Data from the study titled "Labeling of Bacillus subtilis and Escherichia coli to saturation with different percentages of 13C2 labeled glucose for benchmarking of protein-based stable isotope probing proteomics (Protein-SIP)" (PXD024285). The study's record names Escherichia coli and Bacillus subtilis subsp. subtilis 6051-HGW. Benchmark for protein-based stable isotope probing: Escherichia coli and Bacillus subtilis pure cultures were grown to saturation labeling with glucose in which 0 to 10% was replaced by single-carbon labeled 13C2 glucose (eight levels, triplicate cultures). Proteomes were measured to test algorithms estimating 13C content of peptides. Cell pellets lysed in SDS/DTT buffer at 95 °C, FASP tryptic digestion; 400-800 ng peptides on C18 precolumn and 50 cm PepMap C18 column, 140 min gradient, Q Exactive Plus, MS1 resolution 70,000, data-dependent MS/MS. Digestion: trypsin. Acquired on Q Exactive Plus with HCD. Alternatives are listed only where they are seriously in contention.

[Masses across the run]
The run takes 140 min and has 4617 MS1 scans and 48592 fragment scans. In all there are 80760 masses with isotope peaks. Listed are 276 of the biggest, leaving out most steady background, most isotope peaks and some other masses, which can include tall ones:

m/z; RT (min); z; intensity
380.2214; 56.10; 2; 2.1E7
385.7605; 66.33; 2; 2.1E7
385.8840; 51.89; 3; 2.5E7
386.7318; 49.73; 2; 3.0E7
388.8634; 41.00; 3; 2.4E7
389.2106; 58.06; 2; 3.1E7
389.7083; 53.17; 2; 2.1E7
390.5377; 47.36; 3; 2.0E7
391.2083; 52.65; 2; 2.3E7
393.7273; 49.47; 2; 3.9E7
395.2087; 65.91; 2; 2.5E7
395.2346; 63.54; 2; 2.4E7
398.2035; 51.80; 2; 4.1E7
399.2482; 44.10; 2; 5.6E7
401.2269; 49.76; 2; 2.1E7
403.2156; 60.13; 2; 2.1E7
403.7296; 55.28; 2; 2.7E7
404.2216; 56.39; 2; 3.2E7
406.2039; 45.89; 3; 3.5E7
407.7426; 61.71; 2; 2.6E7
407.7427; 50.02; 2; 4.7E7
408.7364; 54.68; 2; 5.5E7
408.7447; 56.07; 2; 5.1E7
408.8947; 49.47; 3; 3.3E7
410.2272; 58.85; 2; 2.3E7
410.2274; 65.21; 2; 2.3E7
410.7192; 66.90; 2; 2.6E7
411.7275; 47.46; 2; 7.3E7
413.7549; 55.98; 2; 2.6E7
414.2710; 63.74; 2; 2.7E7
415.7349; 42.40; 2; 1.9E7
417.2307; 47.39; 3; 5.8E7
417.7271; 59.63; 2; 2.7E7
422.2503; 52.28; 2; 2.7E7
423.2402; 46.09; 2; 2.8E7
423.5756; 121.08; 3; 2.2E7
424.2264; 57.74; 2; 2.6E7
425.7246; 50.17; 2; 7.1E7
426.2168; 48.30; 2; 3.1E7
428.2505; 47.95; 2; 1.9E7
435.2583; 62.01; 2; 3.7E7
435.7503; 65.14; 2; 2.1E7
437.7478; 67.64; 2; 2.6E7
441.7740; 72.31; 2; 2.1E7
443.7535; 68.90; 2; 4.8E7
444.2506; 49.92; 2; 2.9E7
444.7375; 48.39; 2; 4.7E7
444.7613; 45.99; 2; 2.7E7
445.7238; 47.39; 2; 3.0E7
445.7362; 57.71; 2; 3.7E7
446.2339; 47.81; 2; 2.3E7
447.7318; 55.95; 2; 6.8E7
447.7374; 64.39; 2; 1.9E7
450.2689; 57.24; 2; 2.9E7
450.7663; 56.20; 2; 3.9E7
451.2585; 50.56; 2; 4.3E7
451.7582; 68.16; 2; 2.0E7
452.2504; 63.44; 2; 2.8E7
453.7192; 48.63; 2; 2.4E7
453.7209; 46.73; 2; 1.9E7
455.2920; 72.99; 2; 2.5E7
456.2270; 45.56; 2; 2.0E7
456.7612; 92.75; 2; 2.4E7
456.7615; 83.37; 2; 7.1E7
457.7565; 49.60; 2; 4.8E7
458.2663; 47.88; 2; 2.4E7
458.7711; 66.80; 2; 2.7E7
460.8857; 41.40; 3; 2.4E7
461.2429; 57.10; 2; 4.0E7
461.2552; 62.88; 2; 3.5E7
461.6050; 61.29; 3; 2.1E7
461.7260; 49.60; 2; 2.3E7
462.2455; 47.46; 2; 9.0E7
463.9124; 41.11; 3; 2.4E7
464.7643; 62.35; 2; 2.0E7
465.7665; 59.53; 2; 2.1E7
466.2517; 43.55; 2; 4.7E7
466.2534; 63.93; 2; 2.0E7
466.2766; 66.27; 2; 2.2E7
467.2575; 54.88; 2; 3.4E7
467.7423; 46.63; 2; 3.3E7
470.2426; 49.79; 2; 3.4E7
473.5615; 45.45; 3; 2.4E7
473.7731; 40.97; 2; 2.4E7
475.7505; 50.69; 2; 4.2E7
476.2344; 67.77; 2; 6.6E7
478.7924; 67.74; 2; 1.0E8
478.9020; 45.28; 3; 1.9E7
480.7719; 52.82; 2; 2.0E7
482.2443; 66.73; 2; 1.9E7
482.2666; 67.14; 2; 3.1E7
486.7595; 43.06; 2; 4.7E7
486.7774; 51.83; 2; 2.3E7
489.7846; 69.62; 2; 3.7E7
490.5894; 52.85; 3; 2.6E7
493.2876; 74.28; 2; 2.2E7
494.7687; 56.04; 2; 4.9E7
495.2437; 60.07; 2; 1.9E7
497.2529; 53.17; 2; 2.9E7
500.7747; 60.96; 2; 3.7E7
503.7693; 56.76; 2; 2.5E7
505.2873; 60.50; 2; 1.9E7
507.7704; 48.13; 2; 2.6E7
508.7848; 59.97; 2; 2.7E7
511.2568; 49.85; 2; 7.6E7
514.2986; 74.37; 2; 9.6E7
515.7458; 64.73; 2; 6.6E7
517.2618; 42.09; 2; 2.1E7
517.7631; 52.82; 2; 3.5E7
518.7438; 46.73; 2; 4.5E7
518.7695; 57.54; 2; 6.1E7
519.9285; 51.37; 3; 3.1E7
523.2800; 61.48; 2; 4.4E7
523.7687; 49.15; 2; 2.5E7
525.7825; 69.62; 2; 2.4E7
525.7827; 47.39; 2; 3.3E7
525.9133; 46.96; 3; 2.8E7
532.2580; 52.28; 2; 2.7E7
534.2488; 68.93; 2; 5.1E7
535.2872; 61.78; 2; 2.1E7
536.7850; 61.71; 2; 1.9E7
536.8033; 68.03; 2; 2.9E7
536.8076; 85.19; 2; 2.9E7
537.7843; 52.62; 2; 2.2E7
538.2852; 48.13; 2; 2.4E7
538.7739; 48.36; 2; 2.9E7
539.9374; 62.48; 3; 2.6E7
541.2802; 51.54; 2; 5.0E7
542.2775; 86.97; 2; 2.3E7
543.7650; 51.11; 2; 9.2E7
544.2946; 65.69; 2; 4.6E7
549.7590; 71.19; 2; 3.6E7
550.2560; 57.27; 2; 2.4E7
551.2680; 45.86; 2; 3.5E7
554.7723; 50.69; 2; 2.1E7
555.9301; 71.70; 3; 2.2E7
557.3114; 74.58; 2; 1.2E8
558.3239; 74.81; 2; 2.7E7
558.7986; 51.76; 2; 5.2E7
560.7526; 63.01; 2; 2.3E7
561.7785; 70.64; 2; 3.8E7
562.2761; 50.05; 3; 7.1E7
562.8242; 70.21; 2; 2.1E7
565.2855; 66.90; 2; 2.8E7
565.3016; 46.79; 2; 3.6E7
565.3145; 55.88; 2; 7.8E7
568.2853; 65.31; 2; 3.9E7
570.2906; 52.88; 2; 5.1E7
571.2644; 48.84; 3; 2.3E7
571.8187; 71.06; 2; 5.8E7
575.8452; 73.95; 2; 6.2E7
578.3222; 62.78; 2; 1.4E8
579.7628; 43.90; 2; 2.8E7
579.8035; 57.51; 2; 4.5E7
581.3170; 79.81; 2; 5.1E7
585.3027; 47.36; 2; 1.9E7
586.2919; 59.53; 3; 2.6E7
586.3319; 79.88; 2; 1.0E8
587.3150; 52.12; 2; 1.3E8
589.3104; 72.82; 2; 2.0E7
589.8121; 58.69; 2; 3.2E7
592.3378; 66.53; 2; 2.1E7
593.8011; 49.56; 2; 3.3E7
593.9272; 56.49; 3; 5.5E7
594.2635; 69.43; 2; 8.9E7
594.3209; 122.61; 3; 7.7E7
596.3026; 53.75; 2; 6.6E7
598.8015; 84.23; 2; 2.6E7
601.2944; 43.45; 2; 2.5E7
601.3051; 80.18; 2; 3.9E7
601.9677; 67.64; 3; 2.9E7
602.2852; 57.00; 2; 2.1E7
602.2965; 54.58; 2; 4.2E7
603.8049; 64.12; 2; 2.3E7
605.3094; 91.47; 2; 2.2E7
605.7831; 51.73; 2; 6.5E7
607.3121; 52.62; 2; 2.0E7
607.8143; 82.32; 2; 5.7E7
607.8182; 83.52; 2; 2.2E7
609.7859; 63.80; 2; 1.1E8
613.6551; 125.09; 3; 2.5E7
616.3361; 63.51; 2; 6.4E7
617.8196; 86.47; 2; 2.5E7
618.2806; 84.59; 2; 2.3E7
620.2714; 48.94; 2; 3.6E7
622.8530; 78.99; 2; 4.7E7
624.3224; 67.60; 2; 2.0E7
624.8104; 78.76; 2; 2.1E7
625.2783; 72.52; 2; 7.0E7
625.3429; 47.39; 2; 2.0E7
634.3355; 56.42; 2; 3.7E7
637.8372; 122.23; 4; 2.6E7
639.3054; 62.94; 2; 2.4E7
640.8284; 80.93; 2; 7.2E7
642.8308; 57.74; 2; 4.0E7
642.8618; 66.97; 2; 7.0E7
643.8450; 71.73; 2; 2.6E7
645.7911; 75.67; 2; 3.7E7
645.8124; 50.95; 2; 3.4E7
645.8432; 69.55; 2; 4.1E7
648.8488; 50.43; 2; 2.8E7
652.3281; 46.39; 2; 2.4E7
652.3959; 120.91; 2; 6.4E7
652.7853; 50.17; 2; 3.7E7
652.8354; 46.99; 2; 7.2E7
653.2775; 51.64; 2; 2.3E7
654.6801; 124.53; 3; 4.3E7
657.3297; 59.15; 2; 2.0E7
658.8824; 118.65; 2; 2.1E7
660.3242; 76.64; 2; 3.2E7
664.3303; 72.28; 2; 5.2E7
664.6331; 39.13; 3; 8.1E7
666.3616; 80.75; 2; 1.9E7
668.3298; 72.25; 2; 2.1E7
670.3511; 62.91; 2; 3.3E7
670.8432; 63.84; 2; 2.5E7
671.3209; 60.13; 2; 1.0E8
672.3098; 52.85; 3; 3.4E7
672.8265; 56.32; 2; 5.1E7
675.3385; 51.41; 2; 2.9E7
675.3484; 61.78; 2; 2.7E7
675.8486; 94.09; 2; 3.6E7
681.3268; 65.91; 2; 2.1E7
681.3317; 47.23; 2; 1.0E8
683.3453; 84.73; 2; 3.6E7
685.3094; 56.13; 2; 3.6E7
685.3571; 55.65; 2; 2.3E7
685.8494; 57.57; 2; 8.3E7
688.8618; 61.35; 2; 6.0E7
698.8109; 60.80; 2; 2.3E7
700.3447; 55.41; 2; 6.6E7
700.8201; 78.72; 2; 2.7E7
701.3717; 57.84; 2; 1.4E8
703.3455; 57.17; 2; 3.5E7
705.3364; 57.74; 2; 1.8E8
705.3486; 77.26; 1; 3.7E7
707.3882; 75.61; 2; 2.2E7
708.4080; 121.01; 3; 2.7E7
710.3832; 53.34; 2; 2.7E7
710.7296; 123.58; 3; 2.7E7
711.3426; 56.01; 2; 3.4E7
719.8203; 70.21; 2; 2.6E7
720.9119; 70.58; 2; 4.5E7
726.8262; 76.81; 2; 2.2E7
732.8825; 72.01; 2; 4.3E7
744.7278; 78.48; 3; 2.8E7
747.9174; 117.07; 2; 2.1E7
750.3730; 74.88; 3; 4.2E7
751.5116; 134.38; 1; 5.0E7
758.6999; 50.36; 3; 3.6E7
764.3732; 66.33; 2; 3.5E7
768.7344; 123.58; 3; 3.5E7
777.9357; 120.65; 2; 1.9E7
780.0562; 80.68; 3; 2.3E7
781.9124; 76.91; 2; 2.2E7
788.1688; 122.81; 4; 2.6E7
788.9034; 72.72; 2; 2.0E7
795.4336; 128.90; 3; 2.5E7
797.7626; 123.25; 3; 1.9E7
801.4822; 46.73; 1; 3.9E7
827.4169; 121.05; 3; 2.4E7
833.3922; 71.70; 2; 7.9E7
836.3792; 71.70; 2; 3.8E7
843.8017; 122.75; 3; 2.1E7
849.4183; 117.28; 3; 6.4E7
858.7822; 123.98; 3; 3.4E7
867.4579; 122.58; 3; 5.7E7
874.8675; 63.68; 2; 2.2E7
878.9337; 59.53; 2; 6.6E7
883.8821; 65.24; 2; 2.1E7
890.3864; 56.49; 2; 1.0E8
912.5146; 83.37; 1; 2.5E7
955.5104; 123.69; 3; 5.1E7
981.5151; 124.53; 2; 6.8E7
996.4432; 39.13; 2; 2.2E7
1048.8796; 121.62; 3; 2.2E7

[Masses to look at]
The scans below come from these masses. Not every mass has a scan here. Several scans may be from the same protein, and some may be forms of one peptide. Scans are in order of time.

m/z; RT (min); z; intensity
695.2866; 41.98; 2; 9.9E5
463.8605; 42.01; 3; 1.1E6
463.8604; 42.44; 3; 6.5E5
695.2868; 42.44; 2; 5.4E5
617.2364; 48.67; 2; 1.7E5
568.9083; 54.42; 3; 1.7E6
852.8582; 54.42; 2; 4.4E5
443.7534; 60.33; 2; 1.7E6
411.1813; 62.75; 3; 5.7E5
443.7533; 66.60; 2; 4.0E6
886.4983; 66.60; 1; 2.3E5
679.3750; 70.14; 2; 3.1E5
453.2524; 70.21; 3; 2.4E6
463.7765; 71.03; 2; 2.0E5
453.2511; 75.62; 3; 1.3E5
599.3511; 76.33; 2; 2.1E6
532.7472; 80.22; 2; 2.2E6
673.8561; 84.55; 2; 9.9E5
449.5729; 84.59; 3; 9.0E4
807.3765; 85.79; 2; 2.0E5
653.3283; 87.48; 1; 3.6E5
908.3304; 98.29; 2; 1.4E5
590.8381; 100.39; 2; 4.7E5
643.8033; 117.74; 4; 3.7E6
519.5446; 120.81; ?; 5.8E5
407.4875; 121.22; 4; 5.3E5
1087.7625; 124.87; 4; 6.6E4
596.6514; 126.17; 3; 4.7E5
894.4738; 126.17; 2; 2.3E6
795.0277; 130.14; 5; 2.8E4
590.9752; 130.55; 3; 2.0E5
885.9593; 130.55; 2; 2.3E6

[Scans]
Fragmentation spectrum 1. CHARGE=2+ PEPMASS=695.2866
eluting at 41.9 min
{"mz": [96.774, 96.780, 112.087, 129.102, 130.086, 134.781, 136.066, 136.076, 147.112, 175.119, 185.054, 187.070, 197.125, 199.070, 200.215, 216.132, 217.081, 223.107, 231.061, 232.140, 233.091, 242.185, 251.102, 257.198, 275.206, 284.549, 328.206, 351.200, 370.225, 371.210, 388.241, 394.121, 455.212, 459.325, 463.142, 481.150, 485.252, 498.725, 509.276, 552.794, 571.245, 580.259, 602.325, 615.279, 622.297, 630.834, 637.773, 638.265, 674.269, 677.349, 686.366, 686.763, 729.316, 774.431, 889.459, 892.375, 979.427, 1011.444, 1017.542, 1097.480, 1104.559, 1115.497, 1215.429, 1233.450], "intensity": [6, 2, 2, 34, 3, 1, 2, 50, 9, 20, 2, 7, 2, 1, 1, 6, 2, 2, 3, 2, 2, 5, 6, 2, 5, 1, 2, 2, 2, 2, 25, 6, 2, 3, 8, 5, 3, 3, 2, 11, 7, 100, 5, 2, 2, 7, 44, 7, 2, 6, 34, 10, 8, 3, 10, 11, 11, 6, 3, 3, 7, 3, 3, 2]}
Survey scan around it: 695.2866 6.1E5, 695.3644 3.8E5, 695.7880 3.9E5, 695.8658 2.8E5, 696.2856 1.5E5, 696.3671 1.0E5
Fragment matches: 112.087: Imm-R-NH3, 136.076: Imm-Y, 175.119: y1, 223.107: internal YS-CO, 231.061: b2, 233.091: internal YS-H2O, 251.102: internal YS, 371.210: y3-NH3, 388.241: y3, 394.121: b3, 455.212: y7²⁺, 463.142: b4-H2O, 485.252: y4-H2O, 498.725: y8²⁺, 580.259: y9²⁺, 615.279: y5-NH3, 637.773: y10²⁺, 979.427: y8-NH3
Candidates:
* DDYSYNEDGRR (99%)
Source protein: Colicin I receptor (cirA, P17315)

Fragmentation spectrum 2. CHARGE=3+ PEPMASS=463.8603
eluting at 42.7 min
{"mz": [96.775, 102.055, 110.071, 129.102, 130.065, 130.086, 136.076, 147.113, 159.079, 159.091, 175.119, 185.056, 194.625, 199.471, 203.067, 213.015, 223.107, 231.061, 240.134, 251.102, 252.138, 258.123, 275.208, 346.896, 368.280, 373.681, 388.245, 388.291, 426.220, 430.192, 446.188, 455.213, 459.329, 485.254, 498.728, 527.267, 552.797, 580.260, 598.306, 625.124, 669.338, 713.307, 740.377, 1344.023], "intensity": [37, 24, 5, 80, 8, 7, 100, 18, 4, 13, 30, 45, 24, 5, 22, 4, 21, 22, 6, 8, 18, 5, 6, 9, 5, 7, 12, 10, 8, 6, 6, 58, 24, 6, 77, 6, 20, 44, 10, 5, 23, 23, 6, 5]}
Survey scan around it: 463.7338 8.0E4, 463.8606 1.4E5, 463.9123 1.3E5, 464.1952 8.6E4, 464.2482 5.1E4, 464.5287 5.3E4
Same neutral mass as scan 1, at another charge. The peaks in common include that scan's b2, y1, y3, y7²⁺, y8²⁺ and y9²⁺.
Fragment matches: 102.055: Imm-E, 136.076: Imm-Y, 175.119: y1, 194.625: y3²⁺, 203.067: a2, 223.107: internal YS-CO, 231.061: b2, 251.102: internal YS, 252.138: y4²⁺, 373.681: y6²⁺, 388.245: y3, 455.213: y7²⁺, 485.254: y4-H2O, 498.728: y8²⁺, 580.260: y9²⁺
Candidates:
* DDYSYNEDGRR (99%)
Source protein: Colicin I receptor (cirA, P17315)

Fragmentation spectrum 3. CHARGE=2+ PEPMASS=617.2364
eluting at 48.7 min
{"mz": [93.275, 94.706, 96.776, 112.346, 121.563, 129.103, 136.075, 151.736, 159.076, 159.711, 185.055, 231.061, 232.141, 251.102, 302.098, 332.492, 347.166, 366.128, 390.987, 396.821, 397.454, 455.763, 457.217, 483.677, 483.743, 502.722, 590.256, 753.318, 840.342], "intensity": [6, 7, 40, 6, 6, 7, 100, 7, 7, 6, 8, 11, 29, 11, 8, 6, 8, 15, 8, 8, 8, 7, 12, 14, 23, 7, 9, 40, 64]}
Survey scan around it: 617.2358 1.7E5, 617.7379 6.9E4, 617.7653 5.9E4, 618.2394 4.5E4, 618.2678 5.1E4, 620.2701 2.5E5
Fragment matches: 136.075: Imm-Y, 231.061: b2, 232.141: y2, 251.102: internal YS, 302.098: internal EDG, 347.166: y3, 366.128: a3, 590.256: y5, 753.318: y6, 840.342: y7
Candidates:
* DDYSYNEDGR (99%)
Source protein: Colicin I receptor (cirA, P17315)

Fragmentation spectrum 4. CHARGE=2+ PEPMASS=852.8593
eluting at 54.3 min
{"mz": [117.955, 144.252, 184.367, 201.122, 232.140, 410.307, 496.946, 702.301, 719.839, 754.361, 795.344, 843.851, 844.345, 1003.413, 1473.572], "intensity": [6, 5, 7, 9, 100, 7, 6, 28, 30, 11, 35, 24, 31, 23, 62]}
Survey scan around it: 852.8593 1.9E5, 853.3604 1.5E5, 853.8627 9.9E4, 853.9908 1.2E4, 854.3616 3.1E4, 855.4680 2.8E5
Fragment matches: 201.122: a2, 232.140: y2, 702.301: b6, 795.344: y13²⁺, 843.851: prec-H2O²⁺, 844.345: prec-NH3²⁺, 1003.413: y8, 1473.572: b12
Candidates:
* DLSRDDYSYNEDGR (60%)
Source protein: Colicin I receptor (cirA, P17315), if the peptide is right

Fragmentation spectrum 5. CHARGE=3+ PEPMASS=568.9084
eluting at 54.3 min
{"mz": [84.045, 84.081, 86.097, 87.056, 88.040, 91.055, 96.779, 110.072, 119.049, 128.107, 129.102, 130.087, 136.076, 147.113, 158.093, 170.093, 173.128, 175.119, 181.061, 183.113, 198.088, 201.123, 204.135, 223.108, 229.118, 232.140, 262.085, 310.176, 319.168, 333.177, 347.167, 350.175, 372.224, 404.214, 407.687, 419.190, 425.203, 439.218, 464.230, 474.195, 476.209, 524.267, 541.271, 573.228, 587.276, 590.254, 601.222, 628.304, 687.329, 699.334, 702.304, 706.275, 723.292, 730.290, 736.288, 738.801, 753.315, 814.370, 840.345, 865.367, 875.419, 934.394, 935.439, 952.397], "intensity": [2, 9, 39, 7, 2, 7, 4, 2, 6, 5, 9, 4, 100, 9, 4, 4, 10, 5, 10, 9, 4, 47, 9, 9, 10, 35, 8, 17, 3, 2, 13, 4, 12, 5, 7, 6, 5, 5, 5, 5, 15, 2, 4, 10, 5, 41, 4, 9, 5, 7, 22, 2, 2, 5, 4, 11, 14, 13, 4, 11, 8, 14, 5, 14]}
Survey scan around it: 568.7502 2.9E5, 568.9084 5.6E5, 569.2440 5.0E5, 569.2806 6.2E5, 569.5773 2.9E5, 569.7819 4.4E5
Compared with scan 3, the neutral mass is about 471.25 Da heavier. Shared peaks include that scan's y2, y3, y5, y6 and y7. Shifted by that mass: scan 3's b2 to 702.304 (b6 here).
Fragment matches: 84.045: Imm-E-H2O, 86.097: Imm-L/I, 87.056: Imm-N, 88.040: a1, 136.076: Imm-Y, 158.093: y1-NH3, 175.119: y1, 201.123: a2, 229.118: b2, 232.140: y2, 347.167: y3, 474.195: internal SRDD, 476.209: y4, 573.228: y5-NH3, 587.276: b5, 590.254: y5, 702.304: b6, 730.290: y12-NH3²⁺, 736.288: y6-NH3, 738.801: y12²⁺, 753.315: y6, 840.345: y7, 865.367: b7, 934.394: b8-H2O, 952.397: b8
Candidates:
* DLSRDDYSYNEDGR (99%)
Source protein: Colicin I receptor (cirA, P17315)

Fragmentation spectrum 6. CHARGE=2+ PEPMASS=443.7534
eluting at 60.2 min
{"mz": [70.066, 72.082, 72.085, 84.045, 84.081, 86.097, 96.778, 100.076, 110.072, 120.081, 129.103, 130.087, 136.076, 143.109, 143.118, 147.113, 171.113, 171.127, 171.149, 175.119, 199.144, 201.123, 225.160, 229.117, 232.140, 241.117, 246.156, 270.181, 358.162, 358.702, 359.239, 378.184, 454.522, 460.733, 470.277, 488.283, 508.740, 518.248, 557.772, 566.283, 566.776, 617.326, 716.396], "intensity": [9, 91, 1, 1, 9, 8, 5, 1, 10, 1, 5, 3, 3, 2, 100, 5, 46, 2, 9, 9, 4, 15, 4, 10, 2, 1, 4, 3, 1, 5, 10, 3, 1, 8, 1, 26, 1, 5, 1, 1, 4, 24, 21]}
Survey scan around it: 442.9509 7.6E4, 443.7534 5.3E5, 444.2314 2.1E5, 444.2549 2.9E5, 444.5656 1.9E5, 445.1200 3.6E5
Fragment matches: 72.082: Imm-V, 84.045: Imm-E-H2O, 86.097: Imm-L/I, 143.118: a2, 171.113: b2, 171.149: internal VV-CO, 175.119: y1, 199.144: internal VV, 201.123: internal VE-CO, 229.117: internal VE, 246.156: y2, 270.181: b3, 358.162: internal VEE, 358.702: y6²⁺, 359.239: y3, 470.277: y4-H2O, 488.283: y4, 617.326: y5, 716.396: y6
Candidates:
* AVVEELAR (99%)
Source protein: Phosphoenolpyruvate synthase (ppsA, P23538)

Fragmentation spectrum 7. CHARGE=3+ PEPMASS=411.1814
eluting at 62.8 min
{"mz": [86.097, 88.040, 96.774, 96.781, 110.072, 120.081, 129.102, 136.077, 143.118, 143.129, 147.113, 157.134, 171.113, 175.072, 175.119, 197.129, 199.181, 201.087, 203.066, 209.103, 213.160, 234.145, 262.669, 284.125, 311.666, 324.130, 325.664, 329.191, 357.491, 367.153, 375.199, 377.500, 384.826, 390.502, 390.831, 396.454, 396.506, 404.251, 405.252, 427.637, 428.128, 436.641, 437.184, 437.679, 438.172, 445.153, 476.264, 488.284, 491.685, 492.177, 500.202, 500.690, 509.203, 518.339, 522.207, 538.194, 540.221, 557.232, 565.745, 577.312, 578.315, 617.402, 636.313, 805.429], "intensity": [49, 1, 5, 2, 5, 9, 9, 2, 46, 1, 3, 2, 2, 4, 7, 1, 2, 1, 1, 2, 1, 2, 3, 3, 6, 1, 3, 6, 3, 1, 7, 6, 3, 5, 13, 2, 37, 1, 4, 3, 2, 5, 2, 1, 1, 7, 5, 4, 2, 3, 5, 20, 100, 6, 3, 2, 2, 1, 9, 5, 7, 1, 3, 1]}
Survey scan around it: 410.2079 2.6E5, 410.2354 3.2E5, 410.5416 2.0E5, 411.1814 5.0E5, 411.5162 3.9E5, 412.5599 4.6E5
Fragment matches: nothing assigned
Candidates: unknown
Some peaks fit a peptide that may have been co-isolated: HADNTLTFGPR (3+, m/z 410.21): 175.119: y1, 209.103: b2, 324.130: b3, 329.191: y3, 438.172: b4, 476.264: y4, 577.312: y5

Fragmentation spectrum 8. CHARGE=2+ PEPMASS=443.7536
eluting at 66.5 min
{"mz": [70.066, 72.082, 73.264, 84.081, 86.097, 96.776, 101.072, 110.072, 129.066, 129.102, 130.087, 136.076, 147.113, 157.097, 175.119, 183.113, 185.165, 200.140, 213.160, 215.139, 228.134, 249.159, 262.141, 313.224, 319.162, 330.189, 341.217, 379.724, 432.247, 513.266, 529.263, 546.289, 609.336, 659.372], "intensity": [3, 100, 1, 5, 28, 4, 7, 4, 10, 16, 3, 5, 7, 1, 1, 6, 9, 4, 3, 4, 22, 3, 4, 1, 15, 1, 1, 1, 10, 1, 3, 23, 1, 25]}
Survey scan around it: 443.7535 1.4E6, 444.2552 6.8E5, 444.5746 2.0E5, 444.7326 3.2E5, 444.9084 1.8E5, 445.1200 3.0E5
Fragment matches: 72.082: Imm-V, 84.081: Imm-K-NH3, 86.097: Imm-L/I, 101.072: a2, 129.066: b2, 129.102: y1-H2O, 130.087: y1-NH3, 147.113: y1, 157.097: internal GV, 185.165: internal VL-CO, 200.140: a3, 213.160: internal VL, 228.134: b3, 262.141: y2, 313.224: a4, 319.162: y3, 330.189: y6²⁺, 341.217: b4, 379.724: y7²⁺, 432.247: y4, 529.263: y5-NH3, 546.289: y5, 659.372: y6
Candidates:
* AGVLNLGDK (99%)
Source protein: Colicin I receptor (cirA, P17315)

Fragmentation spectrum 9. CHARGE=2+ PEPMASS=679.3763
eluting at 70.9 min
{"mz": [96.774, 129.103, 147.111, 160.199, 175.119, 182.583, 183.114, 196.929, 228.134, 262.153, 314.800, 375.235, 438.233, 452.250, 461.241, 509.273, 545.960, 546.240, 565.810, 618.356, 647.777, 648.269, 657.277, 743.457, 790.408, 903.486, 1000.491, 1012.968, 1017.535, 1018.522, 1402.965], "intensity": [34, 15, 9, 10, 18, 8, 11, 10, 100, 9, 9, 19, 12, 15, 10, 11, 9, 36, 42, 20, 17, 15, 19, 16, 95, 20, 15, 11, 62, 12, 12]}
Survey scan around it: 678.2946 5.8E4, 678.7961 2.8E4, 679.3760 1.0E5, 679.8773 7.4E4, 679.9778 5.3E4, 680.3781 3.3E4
Compared with scan 8, this peptide measures about 471.25 Da heavier. Shared peaks include that scan's b3. Moved by the same mass, divided by the ion's charge: scan 8's y1 to 618.356 (y5 here), y3 to 790.408 (y7 here), y4 to 903.486 (y8 here), y5 to 1017.535 (y9 here), y6²⁺ to 565.810 (y10²⁺ here).
Fragment matches: 175.119: y1, 228.134: b3, 262.153: y2, 375.235: y3, 438.233: b5-NH3, 452.250: y8²⁺, 509.273: y9²⁺, 565.810: y10²⁺, 618.356: y5, 790.408: y7, 903.486: y8, 1017.535: y9
Candidates:
* AGVLNLGDKDLSR (99%)
Source protein: Colicin I receptor (cirA, P17315)

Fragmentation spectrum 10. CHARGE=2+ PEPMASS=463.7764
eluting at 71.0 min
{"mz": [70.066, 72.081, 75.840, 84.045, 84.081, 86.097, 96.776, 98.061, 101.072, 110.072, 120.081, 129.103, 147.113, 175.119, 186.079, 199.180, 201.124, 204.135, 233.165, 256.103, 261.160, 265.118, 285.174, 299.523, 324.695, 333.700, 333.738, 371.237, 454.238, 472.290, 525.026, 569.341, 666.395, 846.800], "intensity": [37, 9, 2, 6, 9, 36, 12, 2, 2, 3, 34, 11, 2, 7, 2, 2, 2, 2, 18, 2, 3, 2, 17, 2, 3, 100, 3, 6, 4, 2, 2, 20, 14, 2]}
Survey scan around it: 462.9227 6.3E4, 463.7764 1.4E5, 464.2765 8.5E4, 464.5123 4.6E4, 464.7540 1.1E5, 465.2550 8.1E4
Fragment matches: 70.066: Imm-P, 72.081: Imm-V, 86.097: Imm-L/I, 120.081: Imm-F, 175.119: y1, 233.165: a2, 261.160: b2, 285.174: y5²⁺, 324.695: y6-H2O²⁺, 333.700: y6²⁺, 371.237: y3, 472.290: y4, 569.341: y5, 666.395: y6
Candidates:
* FLPPTPVR (99%)
Source protein: RNA polymerase-associated protein RapA (rapA, P60241)

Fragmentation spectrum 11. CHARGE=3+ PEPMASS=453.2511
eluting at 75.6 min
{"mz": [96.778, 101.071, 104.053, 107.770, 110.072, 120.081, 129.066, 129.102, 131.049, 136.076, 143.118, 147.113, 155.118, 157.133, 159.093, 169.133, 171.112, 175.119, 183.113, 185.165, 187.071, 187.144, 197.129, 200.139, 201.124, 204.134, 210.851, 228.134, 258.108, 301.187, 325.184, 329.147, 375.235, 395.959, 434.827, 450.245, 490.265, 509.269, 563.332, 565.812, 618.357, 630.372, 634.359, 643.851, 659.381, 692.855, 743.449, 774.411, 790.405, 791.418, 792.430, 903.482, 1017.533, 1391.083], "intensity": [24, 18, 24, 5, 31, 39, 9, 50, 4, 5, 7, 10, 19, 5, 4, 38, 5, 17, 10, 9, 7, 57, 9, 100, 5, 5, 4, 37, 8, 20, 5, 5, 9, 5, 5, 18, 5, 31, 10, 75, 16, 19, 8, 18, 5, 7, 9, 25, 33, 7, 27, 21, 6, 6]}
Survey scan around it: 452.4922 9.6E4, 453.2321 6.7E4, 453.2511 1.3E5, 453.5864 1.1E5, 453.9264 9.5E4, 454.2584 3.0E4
Same neutral mass as scan 9, in a different charge state, but 5 min later. Shared peaks include scan 9's y1, y3, y5, y7, y8, y9, y9²⁺ and y10²⁺.
Fragment matches: 101.071: a2, 129.066: b2, 143.118: internal LG-CO, 171.112: internal LG, 175.119: y1, 183.113: internal LS-H2O, 200.139: a3, 201.124: internal LS, 228.134: b3, 375.235: y3, 490.265: y4, 509.269: y9²⁺, 565.812: y10²⁺, 618.357: y5, 643.851: y12²⁺, 790.405: y7, 903.482: y8, 1017.533: y9
Candidates:
* AGVLNLGDKDLSR (99%)
Source protein: Colicin I receptor (cirA, P17315)

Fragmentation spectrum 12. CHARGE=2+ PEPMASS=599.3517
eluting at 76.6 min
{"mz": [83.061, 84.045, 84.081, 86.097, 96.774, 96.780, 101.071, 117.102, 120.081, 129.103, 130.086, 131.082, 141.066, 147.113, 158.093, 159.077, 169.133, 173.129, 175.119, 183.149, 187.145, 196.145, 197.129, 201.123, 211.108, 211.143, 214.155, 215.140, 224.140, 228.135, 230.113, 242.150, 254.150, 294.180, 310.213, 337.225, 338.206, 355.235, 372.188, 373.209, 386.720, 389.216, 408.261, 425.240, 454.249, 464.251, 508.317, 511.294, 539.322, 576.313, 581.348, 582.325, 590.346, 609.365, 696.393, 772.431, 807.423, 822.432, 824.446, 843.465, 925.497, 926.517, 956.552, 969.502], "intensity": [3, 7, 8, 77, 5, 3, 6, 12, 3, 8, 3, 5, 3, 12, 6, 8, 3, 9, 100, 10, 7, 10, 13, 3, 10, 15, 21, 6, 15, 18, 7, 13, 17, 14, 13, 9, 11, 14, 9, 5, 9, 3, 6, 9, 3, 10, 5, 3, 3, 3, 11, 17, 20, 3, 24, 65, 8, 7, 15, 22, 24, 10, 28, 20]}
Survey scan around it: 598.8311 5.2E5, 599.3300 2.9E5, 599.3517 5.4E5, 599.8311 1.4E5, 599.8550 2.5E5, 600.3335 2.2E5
Fragment matches: 84.045: Imm-Q-NH3, 86.097: Imm-L/I, 101.071: a1, 158.093: y1-NH3, 169.133: internal PV-CO, 173.129: internal SI-CO, 175.119: y1, 197.129: internal PV, 201.123: internal SI, 214.155: a2, 224.140: b2-H2O, 242.150: b2, 337.225: b3-H2O, 338.206: b3-NH3, 355.235: b3, 386.720: y7²⁺, 408.261: b4-H2O, 576.313: y5, 590.346: prec-H2O²⁺, 772.431: y7, 843.465: y8, 956.552: y9
Candidates:
* QLLAPVNSISR (99%)
Source protein: Glutathione S-transferase GstA (gstA, P0A9D3)
Likely also present: ASLTQSTTLFK (2+, m/z 598.83): 147.113: y1, 159.077: b2, 294.180: y2, 373.209: b4, 508.317: y4, 609.365: y5, 696.393: y6, 824.446: y7, 925.497: y8

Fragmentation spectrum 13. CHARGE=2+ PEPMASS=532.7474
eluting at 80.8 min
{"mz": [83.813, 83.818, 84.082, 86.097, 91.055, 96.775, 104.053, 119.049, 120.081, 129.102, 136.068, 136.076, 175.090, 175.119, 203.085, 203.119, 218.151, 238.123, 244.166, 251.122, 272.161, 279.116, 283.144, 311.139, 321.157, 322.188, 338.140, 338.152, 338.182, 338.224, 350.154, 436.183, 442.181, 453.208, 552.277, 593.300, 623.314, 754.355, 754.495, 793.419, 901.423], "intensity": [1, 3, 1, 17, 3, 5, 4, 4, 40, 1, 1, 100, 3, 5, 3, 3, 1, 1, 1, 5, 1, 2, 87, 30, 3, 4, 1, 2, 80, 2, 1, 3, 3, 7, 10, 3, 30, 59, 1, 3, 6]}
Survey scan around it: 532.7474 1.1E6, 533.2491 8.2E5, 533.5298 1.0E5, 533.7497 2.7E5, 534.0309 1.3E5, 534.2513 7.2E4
Fragment matches: 104.053: Imm-M, 120.081: Imm-F, 136.076: Imm-Y, 175.090: internal MA-CO, 175.119: y1, 203.085: internal MA, 251.122: internal FM-CO, 279.116: internal FM, 283.144: a2, 311.139: b2, 321.157: y2-NH3, 338.182: y2, 350.154: internal FMA, 436.183: y3-NH3, 442.181: b3, 453.208: y3, 552.277: y4, 623.314: y5, 754.355: y6, 901.423: y7
Candidates:
* YFMAVDYR (99%)
Source protein: Colicin I receptor (cirA, P17315)

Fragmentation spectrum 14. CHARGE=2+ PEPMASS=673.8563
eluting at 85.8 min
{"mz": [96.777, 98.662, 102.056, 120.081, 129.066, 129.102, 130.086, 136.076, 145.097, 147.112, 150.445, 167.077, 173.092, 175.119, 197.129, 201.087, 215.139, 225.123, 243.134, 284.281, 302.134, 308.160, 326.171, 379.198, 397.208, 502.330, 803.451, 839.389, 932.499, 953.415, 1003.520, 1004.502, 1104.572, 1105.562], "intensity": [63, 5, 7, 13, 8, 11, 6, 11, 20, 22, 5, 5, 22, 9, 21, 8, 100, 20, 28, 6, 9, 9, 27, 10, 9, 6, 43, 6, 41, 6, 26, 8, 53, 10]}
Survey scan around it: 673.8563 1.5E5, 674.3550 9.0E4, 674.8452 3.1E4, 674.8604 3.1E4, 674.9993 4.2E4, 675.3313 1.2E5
Fragment matches: 102.056: a1, 129.102: y1-H2O, 130.086: y1-NH3, 145.097: internal TA-CO, 147.112: y1, 173.092: internal TA, 201.087: internal AE, 215.139: a2, 225.123: b2-H2O, 243.134: b2, 302.134: internal TAE, 326.171: b3-H2O, 397.208: b4-H2O, 502.330: y4, 803.451: y7, 932.499: y8, 1003.520: y9, 1104.572: y10
Candidates:
* EITAEETAELLK (99%)
Source protein: NAD(P) transhydrogenase subunit beta (pntB, P0AB69)

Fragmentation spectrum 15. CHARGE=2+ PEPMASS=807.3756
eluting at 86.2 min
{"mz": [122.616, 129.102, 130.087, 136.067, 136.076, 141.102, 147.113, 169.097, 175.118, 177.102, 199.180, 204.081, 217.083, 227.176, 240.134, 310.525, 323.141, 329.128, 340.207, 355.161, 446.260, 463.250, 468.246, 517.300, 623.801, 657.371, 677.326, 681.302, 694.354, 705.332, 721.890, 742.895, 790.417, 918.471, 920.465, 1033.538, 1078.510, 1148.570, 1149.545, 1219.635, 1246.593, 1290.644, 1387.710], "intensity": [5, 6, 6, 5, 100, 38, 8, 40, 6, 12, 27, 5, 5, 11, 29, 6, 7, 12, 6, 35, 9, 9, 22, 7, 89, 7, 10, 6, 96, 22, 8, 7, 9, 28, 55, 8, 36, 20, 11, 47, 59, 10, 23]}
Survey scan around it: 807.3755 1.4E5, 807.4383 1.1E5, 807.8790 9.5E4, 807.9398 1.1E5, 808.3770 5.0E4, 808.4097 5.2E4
Fragment matches: 129.102: y1-H2O, 130.087: y1-NH3, 136.076: Imm-Y, 141.102: internal PA-CO, 147.113: y1, 169.097: internal PA, 177.102: a2, 329.128: internal PAC(+57.02), 446.260: y4, 517.300: y5, 623.801: y12²⁺, 677.326: y6, 705.332: y13²⁺, 790.417: y7, 918.471: y9, 1078.510: y10, 1149.545: y11, 1246.593: y12
Candidates:
* GFYPAC(+57.02)GALC(+57.02)AGIEK (99%)
Source protein: Ribonucleotide monophosphatase NagD (nagD, P0AF25)

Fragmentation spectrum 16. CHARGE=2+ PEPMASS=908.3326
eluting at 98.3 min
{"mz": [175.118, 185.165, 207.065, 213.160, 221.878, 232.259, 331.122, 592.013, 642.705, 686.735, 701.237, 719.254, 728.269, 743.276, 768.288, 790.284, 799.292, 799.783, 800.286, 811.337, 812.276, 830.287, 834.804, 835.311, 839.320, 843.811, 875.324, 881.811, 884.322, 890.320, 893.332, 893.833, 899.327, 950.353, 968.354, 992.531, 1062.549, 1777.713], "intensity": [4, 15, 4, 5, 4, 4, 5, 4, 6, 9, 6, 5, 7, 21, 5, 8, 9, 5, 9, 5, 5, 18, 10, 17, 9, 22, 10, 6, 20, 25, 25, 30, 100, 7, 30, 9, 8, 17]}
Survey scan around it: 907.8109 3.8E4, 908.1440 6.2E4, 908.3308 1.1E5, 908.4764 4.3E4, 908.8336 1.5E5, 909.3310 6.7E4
Fragment matches: nothing assigned
Candidates: unassigned

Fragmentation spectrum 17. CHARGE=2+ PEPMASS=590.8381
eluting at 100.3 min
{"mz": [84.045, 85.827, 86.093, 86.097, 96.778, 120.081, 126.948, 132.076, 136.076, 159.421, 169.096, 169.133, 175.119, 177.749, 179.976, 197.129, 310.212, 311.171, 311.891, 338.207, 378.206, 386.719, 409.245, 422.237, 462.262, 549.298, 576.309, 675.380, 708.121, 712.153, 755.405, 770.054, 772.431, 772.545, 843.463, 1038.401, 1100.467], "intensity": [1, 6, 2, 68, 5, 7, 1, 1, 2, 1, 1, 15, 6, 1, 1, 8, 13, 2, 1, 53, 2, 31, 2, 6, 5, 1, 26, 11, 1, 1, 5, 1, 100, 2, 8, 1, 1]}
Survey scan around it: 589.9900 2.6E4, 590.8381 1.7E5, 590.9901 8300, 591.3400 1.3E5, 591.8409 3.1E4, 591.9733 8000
Against scan 12, this peptide measures about 17.03 Da lighter. Recurring here: that scan's y1, y5, y7, y7²⁺ and y8. Shifted by that mass: scan 12's b3 to 338.207.
Fragment matches: 84.045: a1, 86.097: Imm-L/I, 169.096: internal AP, 175.119: y1, 197.129: a2, 310.212: a3, 311.171: internal PVN, 338.207: b3, 378.206: y7-NH3²⁺, 386.719: y7²⁺, 409.245: b4, 422.237: y8²⁺, 462.262: y4, 576.309: y5, 675.380: y6, 755.405: y7-NH3, 772.431: y7, 843.463: y8
Candidates:
* (-17.03)-QLLAPVNSISR (99%)
Source protein: Glutathione S-transferase GstA (gstA, P0A9D3)

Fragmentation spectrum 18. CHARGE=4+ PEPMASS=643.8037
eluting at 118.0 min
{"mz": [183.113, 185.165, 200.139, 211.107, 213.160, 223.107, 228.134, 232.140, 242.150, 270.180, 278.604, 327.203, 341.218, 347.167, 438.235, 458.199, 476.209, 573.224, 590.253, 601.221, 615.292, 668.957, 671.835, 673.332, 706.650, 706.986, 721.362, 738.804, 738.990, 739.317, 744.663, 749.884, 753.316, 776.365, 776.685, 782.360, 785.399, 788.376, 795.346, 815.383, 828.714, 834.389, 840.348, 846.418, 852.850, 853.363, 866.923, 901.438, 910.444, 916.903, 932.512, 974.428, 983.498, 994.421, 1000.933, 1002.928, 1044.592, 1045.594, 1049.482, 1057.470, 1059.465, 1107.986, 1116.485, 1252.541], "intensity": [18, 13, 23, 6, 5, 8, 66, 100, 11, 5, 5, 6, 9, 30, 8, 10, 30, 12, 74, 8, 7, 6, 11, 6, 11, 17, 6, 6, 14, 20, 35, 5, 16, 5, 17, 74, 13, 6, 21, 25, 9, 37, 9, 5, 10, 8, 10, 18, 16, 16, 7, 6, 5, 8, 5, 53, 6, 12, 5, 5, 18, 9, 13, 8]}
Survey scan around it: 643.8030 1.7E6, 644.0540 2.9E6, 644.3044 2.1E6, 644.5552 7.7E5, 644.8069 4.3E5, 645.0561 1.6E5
Against scan 5, the neutral mass is about 867.48 Da heavier. Shared peaks include scan 5's y2, y3, y4, y5, y6, y7 and y12²⁺.
Fragment matches: 185.165: internal VL-CO, 200.139: a3, 213.160: internal VL, 228.134: b3, 232.140: y2, 270.180: internal GVL, 327.203: internal VLN, 341.218: b4, 347.167: y3, 438.235: b5-NH3, 458.199: y4-H2O, 476.209: y4, 573.224: y5-NH3, 590.253: y5, 668.957: y17³⁺, 706.650: y18³⁺, 706.986: y18³⁺ M+1, 738.804: y12²⁺, 744.663: y19³⁺, 753.316: y6, 782.360: y20³⁺, 785.399: b15²⁺, 795.346: y13²⁺, 815.383: y21³⁺, 834.389: y22³⁺, 840.348: y7, 852.850: y14²⁺, 866.923: b16²⁺, 901.438: b17-H2O²⁺, 910.444: b17²⁺, 916.903: y15²⁺, 994.421: y17-NH3²⁺, 1002.928: y17²⁺, 1059.465: y18²⁺, 1107.986: y19-NH3²⁺, 1116.485: y19²⁺
Candidates:
* AGVLNLGDKDLSRDDYSYNEDGR (99%)
Source protein: Colicin I receptor (cirA, P17315)

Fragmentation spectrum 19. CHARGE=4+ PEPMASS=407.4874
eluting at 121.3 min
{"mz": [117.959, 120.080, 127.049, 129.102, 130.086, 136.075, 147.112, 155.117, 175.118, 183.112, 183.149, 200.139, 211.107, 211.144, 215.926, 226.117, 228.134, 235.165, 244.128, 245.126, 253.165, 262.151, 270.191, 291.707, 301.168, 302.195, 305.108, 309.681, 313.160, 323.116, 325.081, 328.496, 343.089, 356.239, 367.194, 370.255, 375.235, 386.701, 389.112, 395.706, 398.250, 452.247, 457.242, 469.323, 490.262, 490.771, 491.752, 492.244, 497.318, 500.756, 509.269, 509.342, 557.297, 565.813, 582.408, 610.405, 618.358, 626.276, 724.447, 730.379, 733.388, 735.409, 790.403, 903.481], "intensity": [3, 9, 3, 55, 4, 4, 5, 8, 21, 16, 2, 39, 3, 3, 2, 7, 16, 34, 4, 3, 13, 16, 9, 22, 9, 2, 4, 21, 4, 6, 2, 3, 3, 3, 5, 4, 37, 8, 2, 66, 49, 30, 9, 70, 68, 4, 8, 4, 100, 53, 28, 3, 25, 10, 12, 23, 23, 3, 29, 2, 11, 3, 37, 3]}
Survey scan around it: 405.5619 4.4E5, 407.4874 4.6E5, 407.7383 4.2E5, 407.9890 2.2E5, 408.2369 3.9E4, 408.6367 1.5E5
Relative to scan 9, the neutral mass is about 269.18 Da heavier. The peaks in common include that scan's y2, y3, y5, y7, y8, y8²⁺, y9²⁺ and y10²⁺. Shifted by that mass: scan 9's b3 to 497.318 (b5 here).
Fragment matches: 175.118: y1, 200.139: internal LN-CO, 228.134: internal LN, 244.128: internal DK, 245.126: y2-NH3, 253.165: b2-NH3, 262.151: y2, 270.191: b2, 301.168: y5-NH3²⁺, 309.681: y5²⁺, 367.194: y6²⁺, 370.255: a4, 375.235: y3, 386.701: y7-H2O²⁺, 395.706: y7²⁺, 398.250: b4, 452.247: y8²⁺, 469.323: a5, 490.262: y4, 497.318: b5, 500.756: y9-NH3²⁺, 509.269: y9²⁺, 557.297: y10-NH3²⁺, 565.813: y10²⁺, 582.408: a6, 610.405: b6, 618.358: y5, 724.447: b7, 733.388: y6, 790.403: y7, 903.481: y8
Candidates:
* LRAGVLNLGDKDLSR (99%)
Source protein: Colicin I receptor (cirA, P17315)

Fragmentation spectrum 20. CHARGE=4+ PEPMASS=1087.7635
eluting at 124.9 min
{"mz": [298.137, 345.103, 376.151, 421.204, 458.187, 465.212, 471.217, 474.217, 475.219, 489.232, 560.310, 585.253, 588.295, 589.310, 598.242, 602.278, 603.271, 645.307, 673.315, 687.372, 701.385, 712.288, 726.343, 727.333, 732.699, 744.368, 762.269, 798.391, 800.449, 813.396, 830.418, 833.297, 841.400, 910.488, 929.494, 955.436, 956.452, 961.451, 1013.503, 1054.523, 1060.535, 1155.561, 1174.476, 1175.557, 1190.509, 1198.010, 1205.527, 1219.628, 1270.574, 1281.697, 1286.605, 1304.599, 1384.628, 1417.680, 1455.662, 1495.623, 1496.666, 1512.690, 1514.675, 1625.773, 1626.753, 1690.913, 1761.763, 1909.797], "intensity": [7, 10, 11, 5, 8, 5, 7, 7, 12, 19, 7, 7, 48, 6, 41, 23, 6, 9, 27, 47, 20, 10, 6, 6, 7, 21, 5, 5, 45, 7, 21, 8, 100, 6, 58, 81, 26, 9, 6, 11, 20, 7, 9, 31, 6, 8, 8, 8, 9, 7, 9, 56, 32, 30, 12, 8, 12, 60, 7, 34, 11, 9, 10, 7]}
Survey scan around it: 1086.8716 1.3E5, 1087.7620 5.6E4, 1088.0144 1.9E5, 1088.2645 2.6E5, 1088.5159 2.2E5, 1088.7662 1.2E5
Fragment matches: 345.103: internal NDD, 376.151: internal PYD, 421.204: y8²⁺, 458.187: internal INDD, 474.217: y4, 475.219: b4, 489.232: internal PYDI, 585.253: y5-NH3, 588.295: b5, 598.242: internal PAAQDD, 602.278: y5, 673.315: y6, 687.372: b6, 701.385: internal PYDIVL, 726.343: y7-H2O, 727.333: y7-NH3, 800.449: b7, 813.396: y16²⁺, 841.400: y8, 929.494: b8, 955.436: y9, 1054.523: y10, 1060.535: b9, 1155.561: y11, 1175.557: b10, 1270.574: y12, 1286.605: b11-H2O, 1304.599: b11, 1384.628: y13, 1417.680: b12, 1455.662: y14, 1512.690: y15, 1625.773: y16, 1761.763: b15
Candidates:
* VPYDIVLEMDEINDDFADTDTVLVIGANDTVNPAAQDDPK (99%)
Source protein: NAD(P) transhydrogenase subunit beta (pntB, P0AB69)

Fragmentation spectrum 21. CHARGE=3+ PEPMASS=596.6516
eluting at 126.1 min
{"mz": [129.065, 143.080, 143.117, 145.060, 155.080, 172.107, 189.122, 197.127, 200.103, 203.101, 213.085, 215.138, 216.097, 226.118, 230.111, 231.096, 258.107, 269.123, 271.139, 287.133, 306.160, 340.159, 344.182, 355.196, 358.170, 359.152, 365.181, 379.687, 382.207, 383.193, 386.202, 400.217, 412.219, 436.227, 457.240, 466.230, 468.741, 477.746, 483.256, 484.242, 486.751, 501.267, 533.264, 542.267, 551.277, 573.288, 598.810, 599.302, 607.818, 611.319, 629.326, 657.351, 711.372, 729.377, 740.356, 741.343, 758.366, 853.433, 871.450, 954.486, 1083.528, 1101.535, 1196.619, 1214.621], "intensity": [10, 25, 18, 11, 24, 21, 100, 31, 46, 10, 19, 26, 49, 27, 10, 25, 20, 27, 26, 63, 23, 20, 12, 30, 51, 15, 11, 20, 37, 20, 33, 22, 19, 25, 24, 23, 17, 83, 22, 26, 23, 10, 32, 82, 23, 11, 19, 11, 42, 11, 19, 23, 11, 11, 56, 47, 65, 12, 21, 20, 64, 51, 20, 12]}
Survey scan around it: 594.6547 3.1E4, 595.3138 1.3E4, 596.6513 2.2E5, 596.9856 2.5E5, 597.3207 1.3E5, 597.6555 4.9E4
Fragment matches: 129.065: internal GA, 143.080: internal AA, 145.060: internal SG, 172.107: a2, 189.122: y2, 197.127: internal IT-H2O, 200.103: b2, 203.101: internal TE-CO, 213.085: internal TE-H2O, 215.138: internal IT, 216.097: internal SGA, 230.111: internal TQ, 231.096: internal TE, 258.107: internal QE, 269.123: b3-H2O, 271.139: internal GAAA, 287.133: b3, 344.182: internal ELT, 359.152: internal TQE, 382.207: b4-H2O, 383.193: b4-NH3, 400.217: b4, 457.240: y6-H2O, 483.256: b5-H2O, 484.242: b5-NH3, 501.267: b5, 611.319: b6-H2O, 629.326: b6, 740.356: b7-H2O, 741.343: b7-NH3, 758.366: b7, 853.433: b8-H2O, 871.450: b8, 954.486: b9-H2O, 1083.528: b10-H2O, 1101.535: b10, 1196.619: b11-H2O, 1214.621: b11
Candidates:
* QASITQELTEIVSGAAAV (99%)
Source protein: ATP synthase gamma chain (atpG, P0ABA8)

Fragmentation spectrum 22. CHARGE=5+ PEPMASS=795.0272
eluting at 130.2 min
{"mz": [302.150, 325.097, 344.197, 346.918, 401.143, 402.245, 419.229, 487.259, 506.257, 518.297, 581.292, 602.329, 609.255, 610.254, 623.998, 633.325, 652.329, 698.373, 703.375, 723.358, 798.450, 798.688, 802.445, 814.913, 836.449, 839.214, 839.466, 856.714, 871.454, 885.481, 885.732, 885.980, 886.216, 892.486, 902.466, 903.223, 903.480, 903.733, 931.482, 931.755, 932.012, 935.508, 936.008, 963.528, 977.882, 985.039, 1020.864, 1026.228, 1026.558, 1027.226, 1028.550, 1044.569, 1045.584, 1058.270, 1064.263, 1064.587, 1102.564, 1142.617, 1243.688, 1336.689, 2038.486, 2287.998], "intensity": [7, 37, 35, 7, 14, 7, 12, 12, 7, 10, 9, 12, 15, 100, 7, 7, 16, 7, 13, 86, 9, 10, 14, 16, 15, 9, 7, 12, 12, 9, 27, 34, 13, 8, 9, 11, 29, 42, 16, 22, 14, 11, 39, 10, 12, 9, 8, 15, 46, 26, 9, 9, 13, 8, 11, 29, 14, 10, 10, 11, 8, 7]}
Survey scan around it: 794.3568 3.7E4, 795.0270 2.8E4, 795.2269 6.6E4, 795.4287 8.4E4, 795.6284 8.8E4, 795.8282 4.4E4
Fragment matches: 344.197: b3-H2O, 487.259: y8²⁺, 581.292: y4, 623.998: y16³⁺, 652.329: y5, 723.358: y6, 814.913: y14²⁺, 836.449: y7, 871.454: y15²⁺, 935.508: y16²⁺, 985.039: y17²⁺, 1026.228: y26³⁺, 1026.558: y26³⁺ M+1, 1102.564: y9
Candidates:
* FTIADAYLFTVLRWAYAVKLNLEGLEHIAAFMQR (90%)
Source protein: Glutathione S-transferase GstA (gstA, P0A9D3)

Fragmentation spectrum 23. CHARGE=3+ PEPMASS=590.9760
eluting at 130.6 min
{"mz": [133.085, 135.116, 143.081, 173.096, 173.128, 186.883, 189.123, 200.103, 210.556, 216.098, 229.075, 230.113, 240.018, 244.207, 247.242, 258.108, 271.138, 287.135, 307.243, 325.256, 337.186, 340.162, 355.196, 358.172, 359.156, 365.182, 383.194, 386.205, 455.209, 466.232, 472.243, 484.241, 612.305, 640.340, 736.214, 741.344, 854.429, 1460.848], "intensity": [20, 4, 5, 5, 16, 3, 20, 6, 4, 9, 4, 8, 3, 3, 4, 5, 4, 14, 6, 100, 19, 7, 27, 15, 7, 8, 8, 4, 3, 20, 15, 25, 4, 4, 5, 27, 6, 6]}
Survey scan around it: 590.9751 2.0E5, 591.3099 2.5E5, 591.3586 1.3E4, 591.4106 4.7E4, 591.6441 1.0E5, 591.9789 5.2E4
Compared with scan 21, this peptide measures about 17.03 Da lighter. Shared peaks include that scan's y2. Moved by the same mass: that scan's b4 to 383.194, b5 to 484.241, b6 to 612.305, b7 to 741.344, b8 to 854.429.
Fragment matches: 189.123: y2, 200.103: internal GAA, 216.098: internal SGA, 287.135: internal SGAA, 355.196: a4, 359.156: internal TQE, 365.182: b4-H2O, 383.194: b4, 466.232: b5-H2O, 472.243: internal ITQE, 484.241: b5, 612.305: b6, 741.344: b7, 854.429: b8
Candidates:
* (-17.03)-QASITQELTEIVSGAAAV (90%)
Source protein: ATP synthase gamma chain (atpG, P0ABA8)

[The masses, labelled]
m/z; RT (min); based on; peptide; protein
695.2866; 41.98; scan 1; DDYSYNEDGRR; cirA
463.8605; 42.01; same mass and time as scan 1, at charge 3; DDYSYNEDGRR; cirA
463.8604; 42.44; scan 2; DDYSYNEDGRR; cirA
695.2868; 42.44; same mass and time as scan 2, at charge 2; DDYSYNEDGRR; cirA
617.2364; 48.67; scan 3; DDYSYNEDGR; cirA
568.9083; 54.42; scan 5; DLSRDDYSYNEDGR; cirA
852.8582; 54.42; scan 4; DLSRDDYSYNEDGR (uncertain); cirA, if the peptide is right
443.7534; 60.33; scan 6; AVVEELAR; ppsA
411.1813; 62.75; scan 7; unknown; -
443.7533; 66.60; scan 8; AGVLNLGDK; cirA
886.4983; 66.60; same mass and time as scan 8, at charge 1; AGVLNLGDK; cirA
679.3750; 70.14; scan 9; AGVLNLGDKDLSR; cirA
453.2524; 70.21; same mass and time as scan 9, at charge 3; AGVLNLGDKDLSR; cirA
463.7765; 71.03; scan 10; FLPPTPVR; rapA
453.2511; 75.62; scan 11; AGVLNLGDKDLSR; cirA
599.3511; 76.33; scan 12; QLLAPVNSISR; gstA
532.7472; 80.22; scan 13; YFMAVDYR; cirA
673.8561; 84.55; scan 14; EITAEETAELLK; pntB
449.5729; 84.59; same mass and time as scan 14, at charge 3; EITAEETAELLK; pntB
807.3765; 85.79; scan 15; GFYPAC(+57.02)GALC(+57.02)AGIEK; nagD
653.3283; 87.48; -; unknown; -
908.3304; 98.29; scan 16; unknown; -
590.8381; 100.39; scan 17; (-17.03)-QLLAPVNSISR; gstA
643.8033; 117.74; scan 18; AGVLNLGDKDLSRDDYSYNEDGR; cirA
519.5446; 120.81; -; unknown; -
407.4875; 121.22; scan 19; LRAGVLNLGDKDLSR; cirA
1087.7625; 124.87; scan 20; VPYDIVLEMDEINDDFADTDTVLVIGANDTVNPAAQDDPK; pntB
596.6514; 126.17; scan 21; QASITQELTEIVSGAAAV; atpG
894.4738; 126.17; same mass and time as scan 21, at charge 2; QASITQELTEIVSGAAAV; atpG
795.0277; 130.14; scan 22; FTIADAYLFTVLRWAYAVKLNLEGLEHIAAFMQR; gstA
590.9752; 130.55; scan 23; (-17.03)-QASITQELTEIVSGAAAV; atpG
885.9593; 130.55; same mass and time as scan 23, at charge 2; (-17.03)-QASITQELTEIVSGAAAV; atpG

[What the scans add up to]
- Scans 1, 2, 3, 5, 8, 9, 11, 13, 18 and 19: 8 peptides of Colicin I receptor (cirA, P17315). These scans cover residues 629-662 of its 663 residues. Scan 4 may belong here too.
- Scans 12, 17 and 22: 2 peptides of Glutathione S-transferase GstA (gstA, P0A9D3). These scans cover residues 81-91 and 151-184 of its 201 residues.
- Scans 14 and 20: 2 peptides of NAD(P) transhydrogenase subunit beta (pntB, P0AB69). These scans cover residues 293-304 and 364-403 of its 462 residues.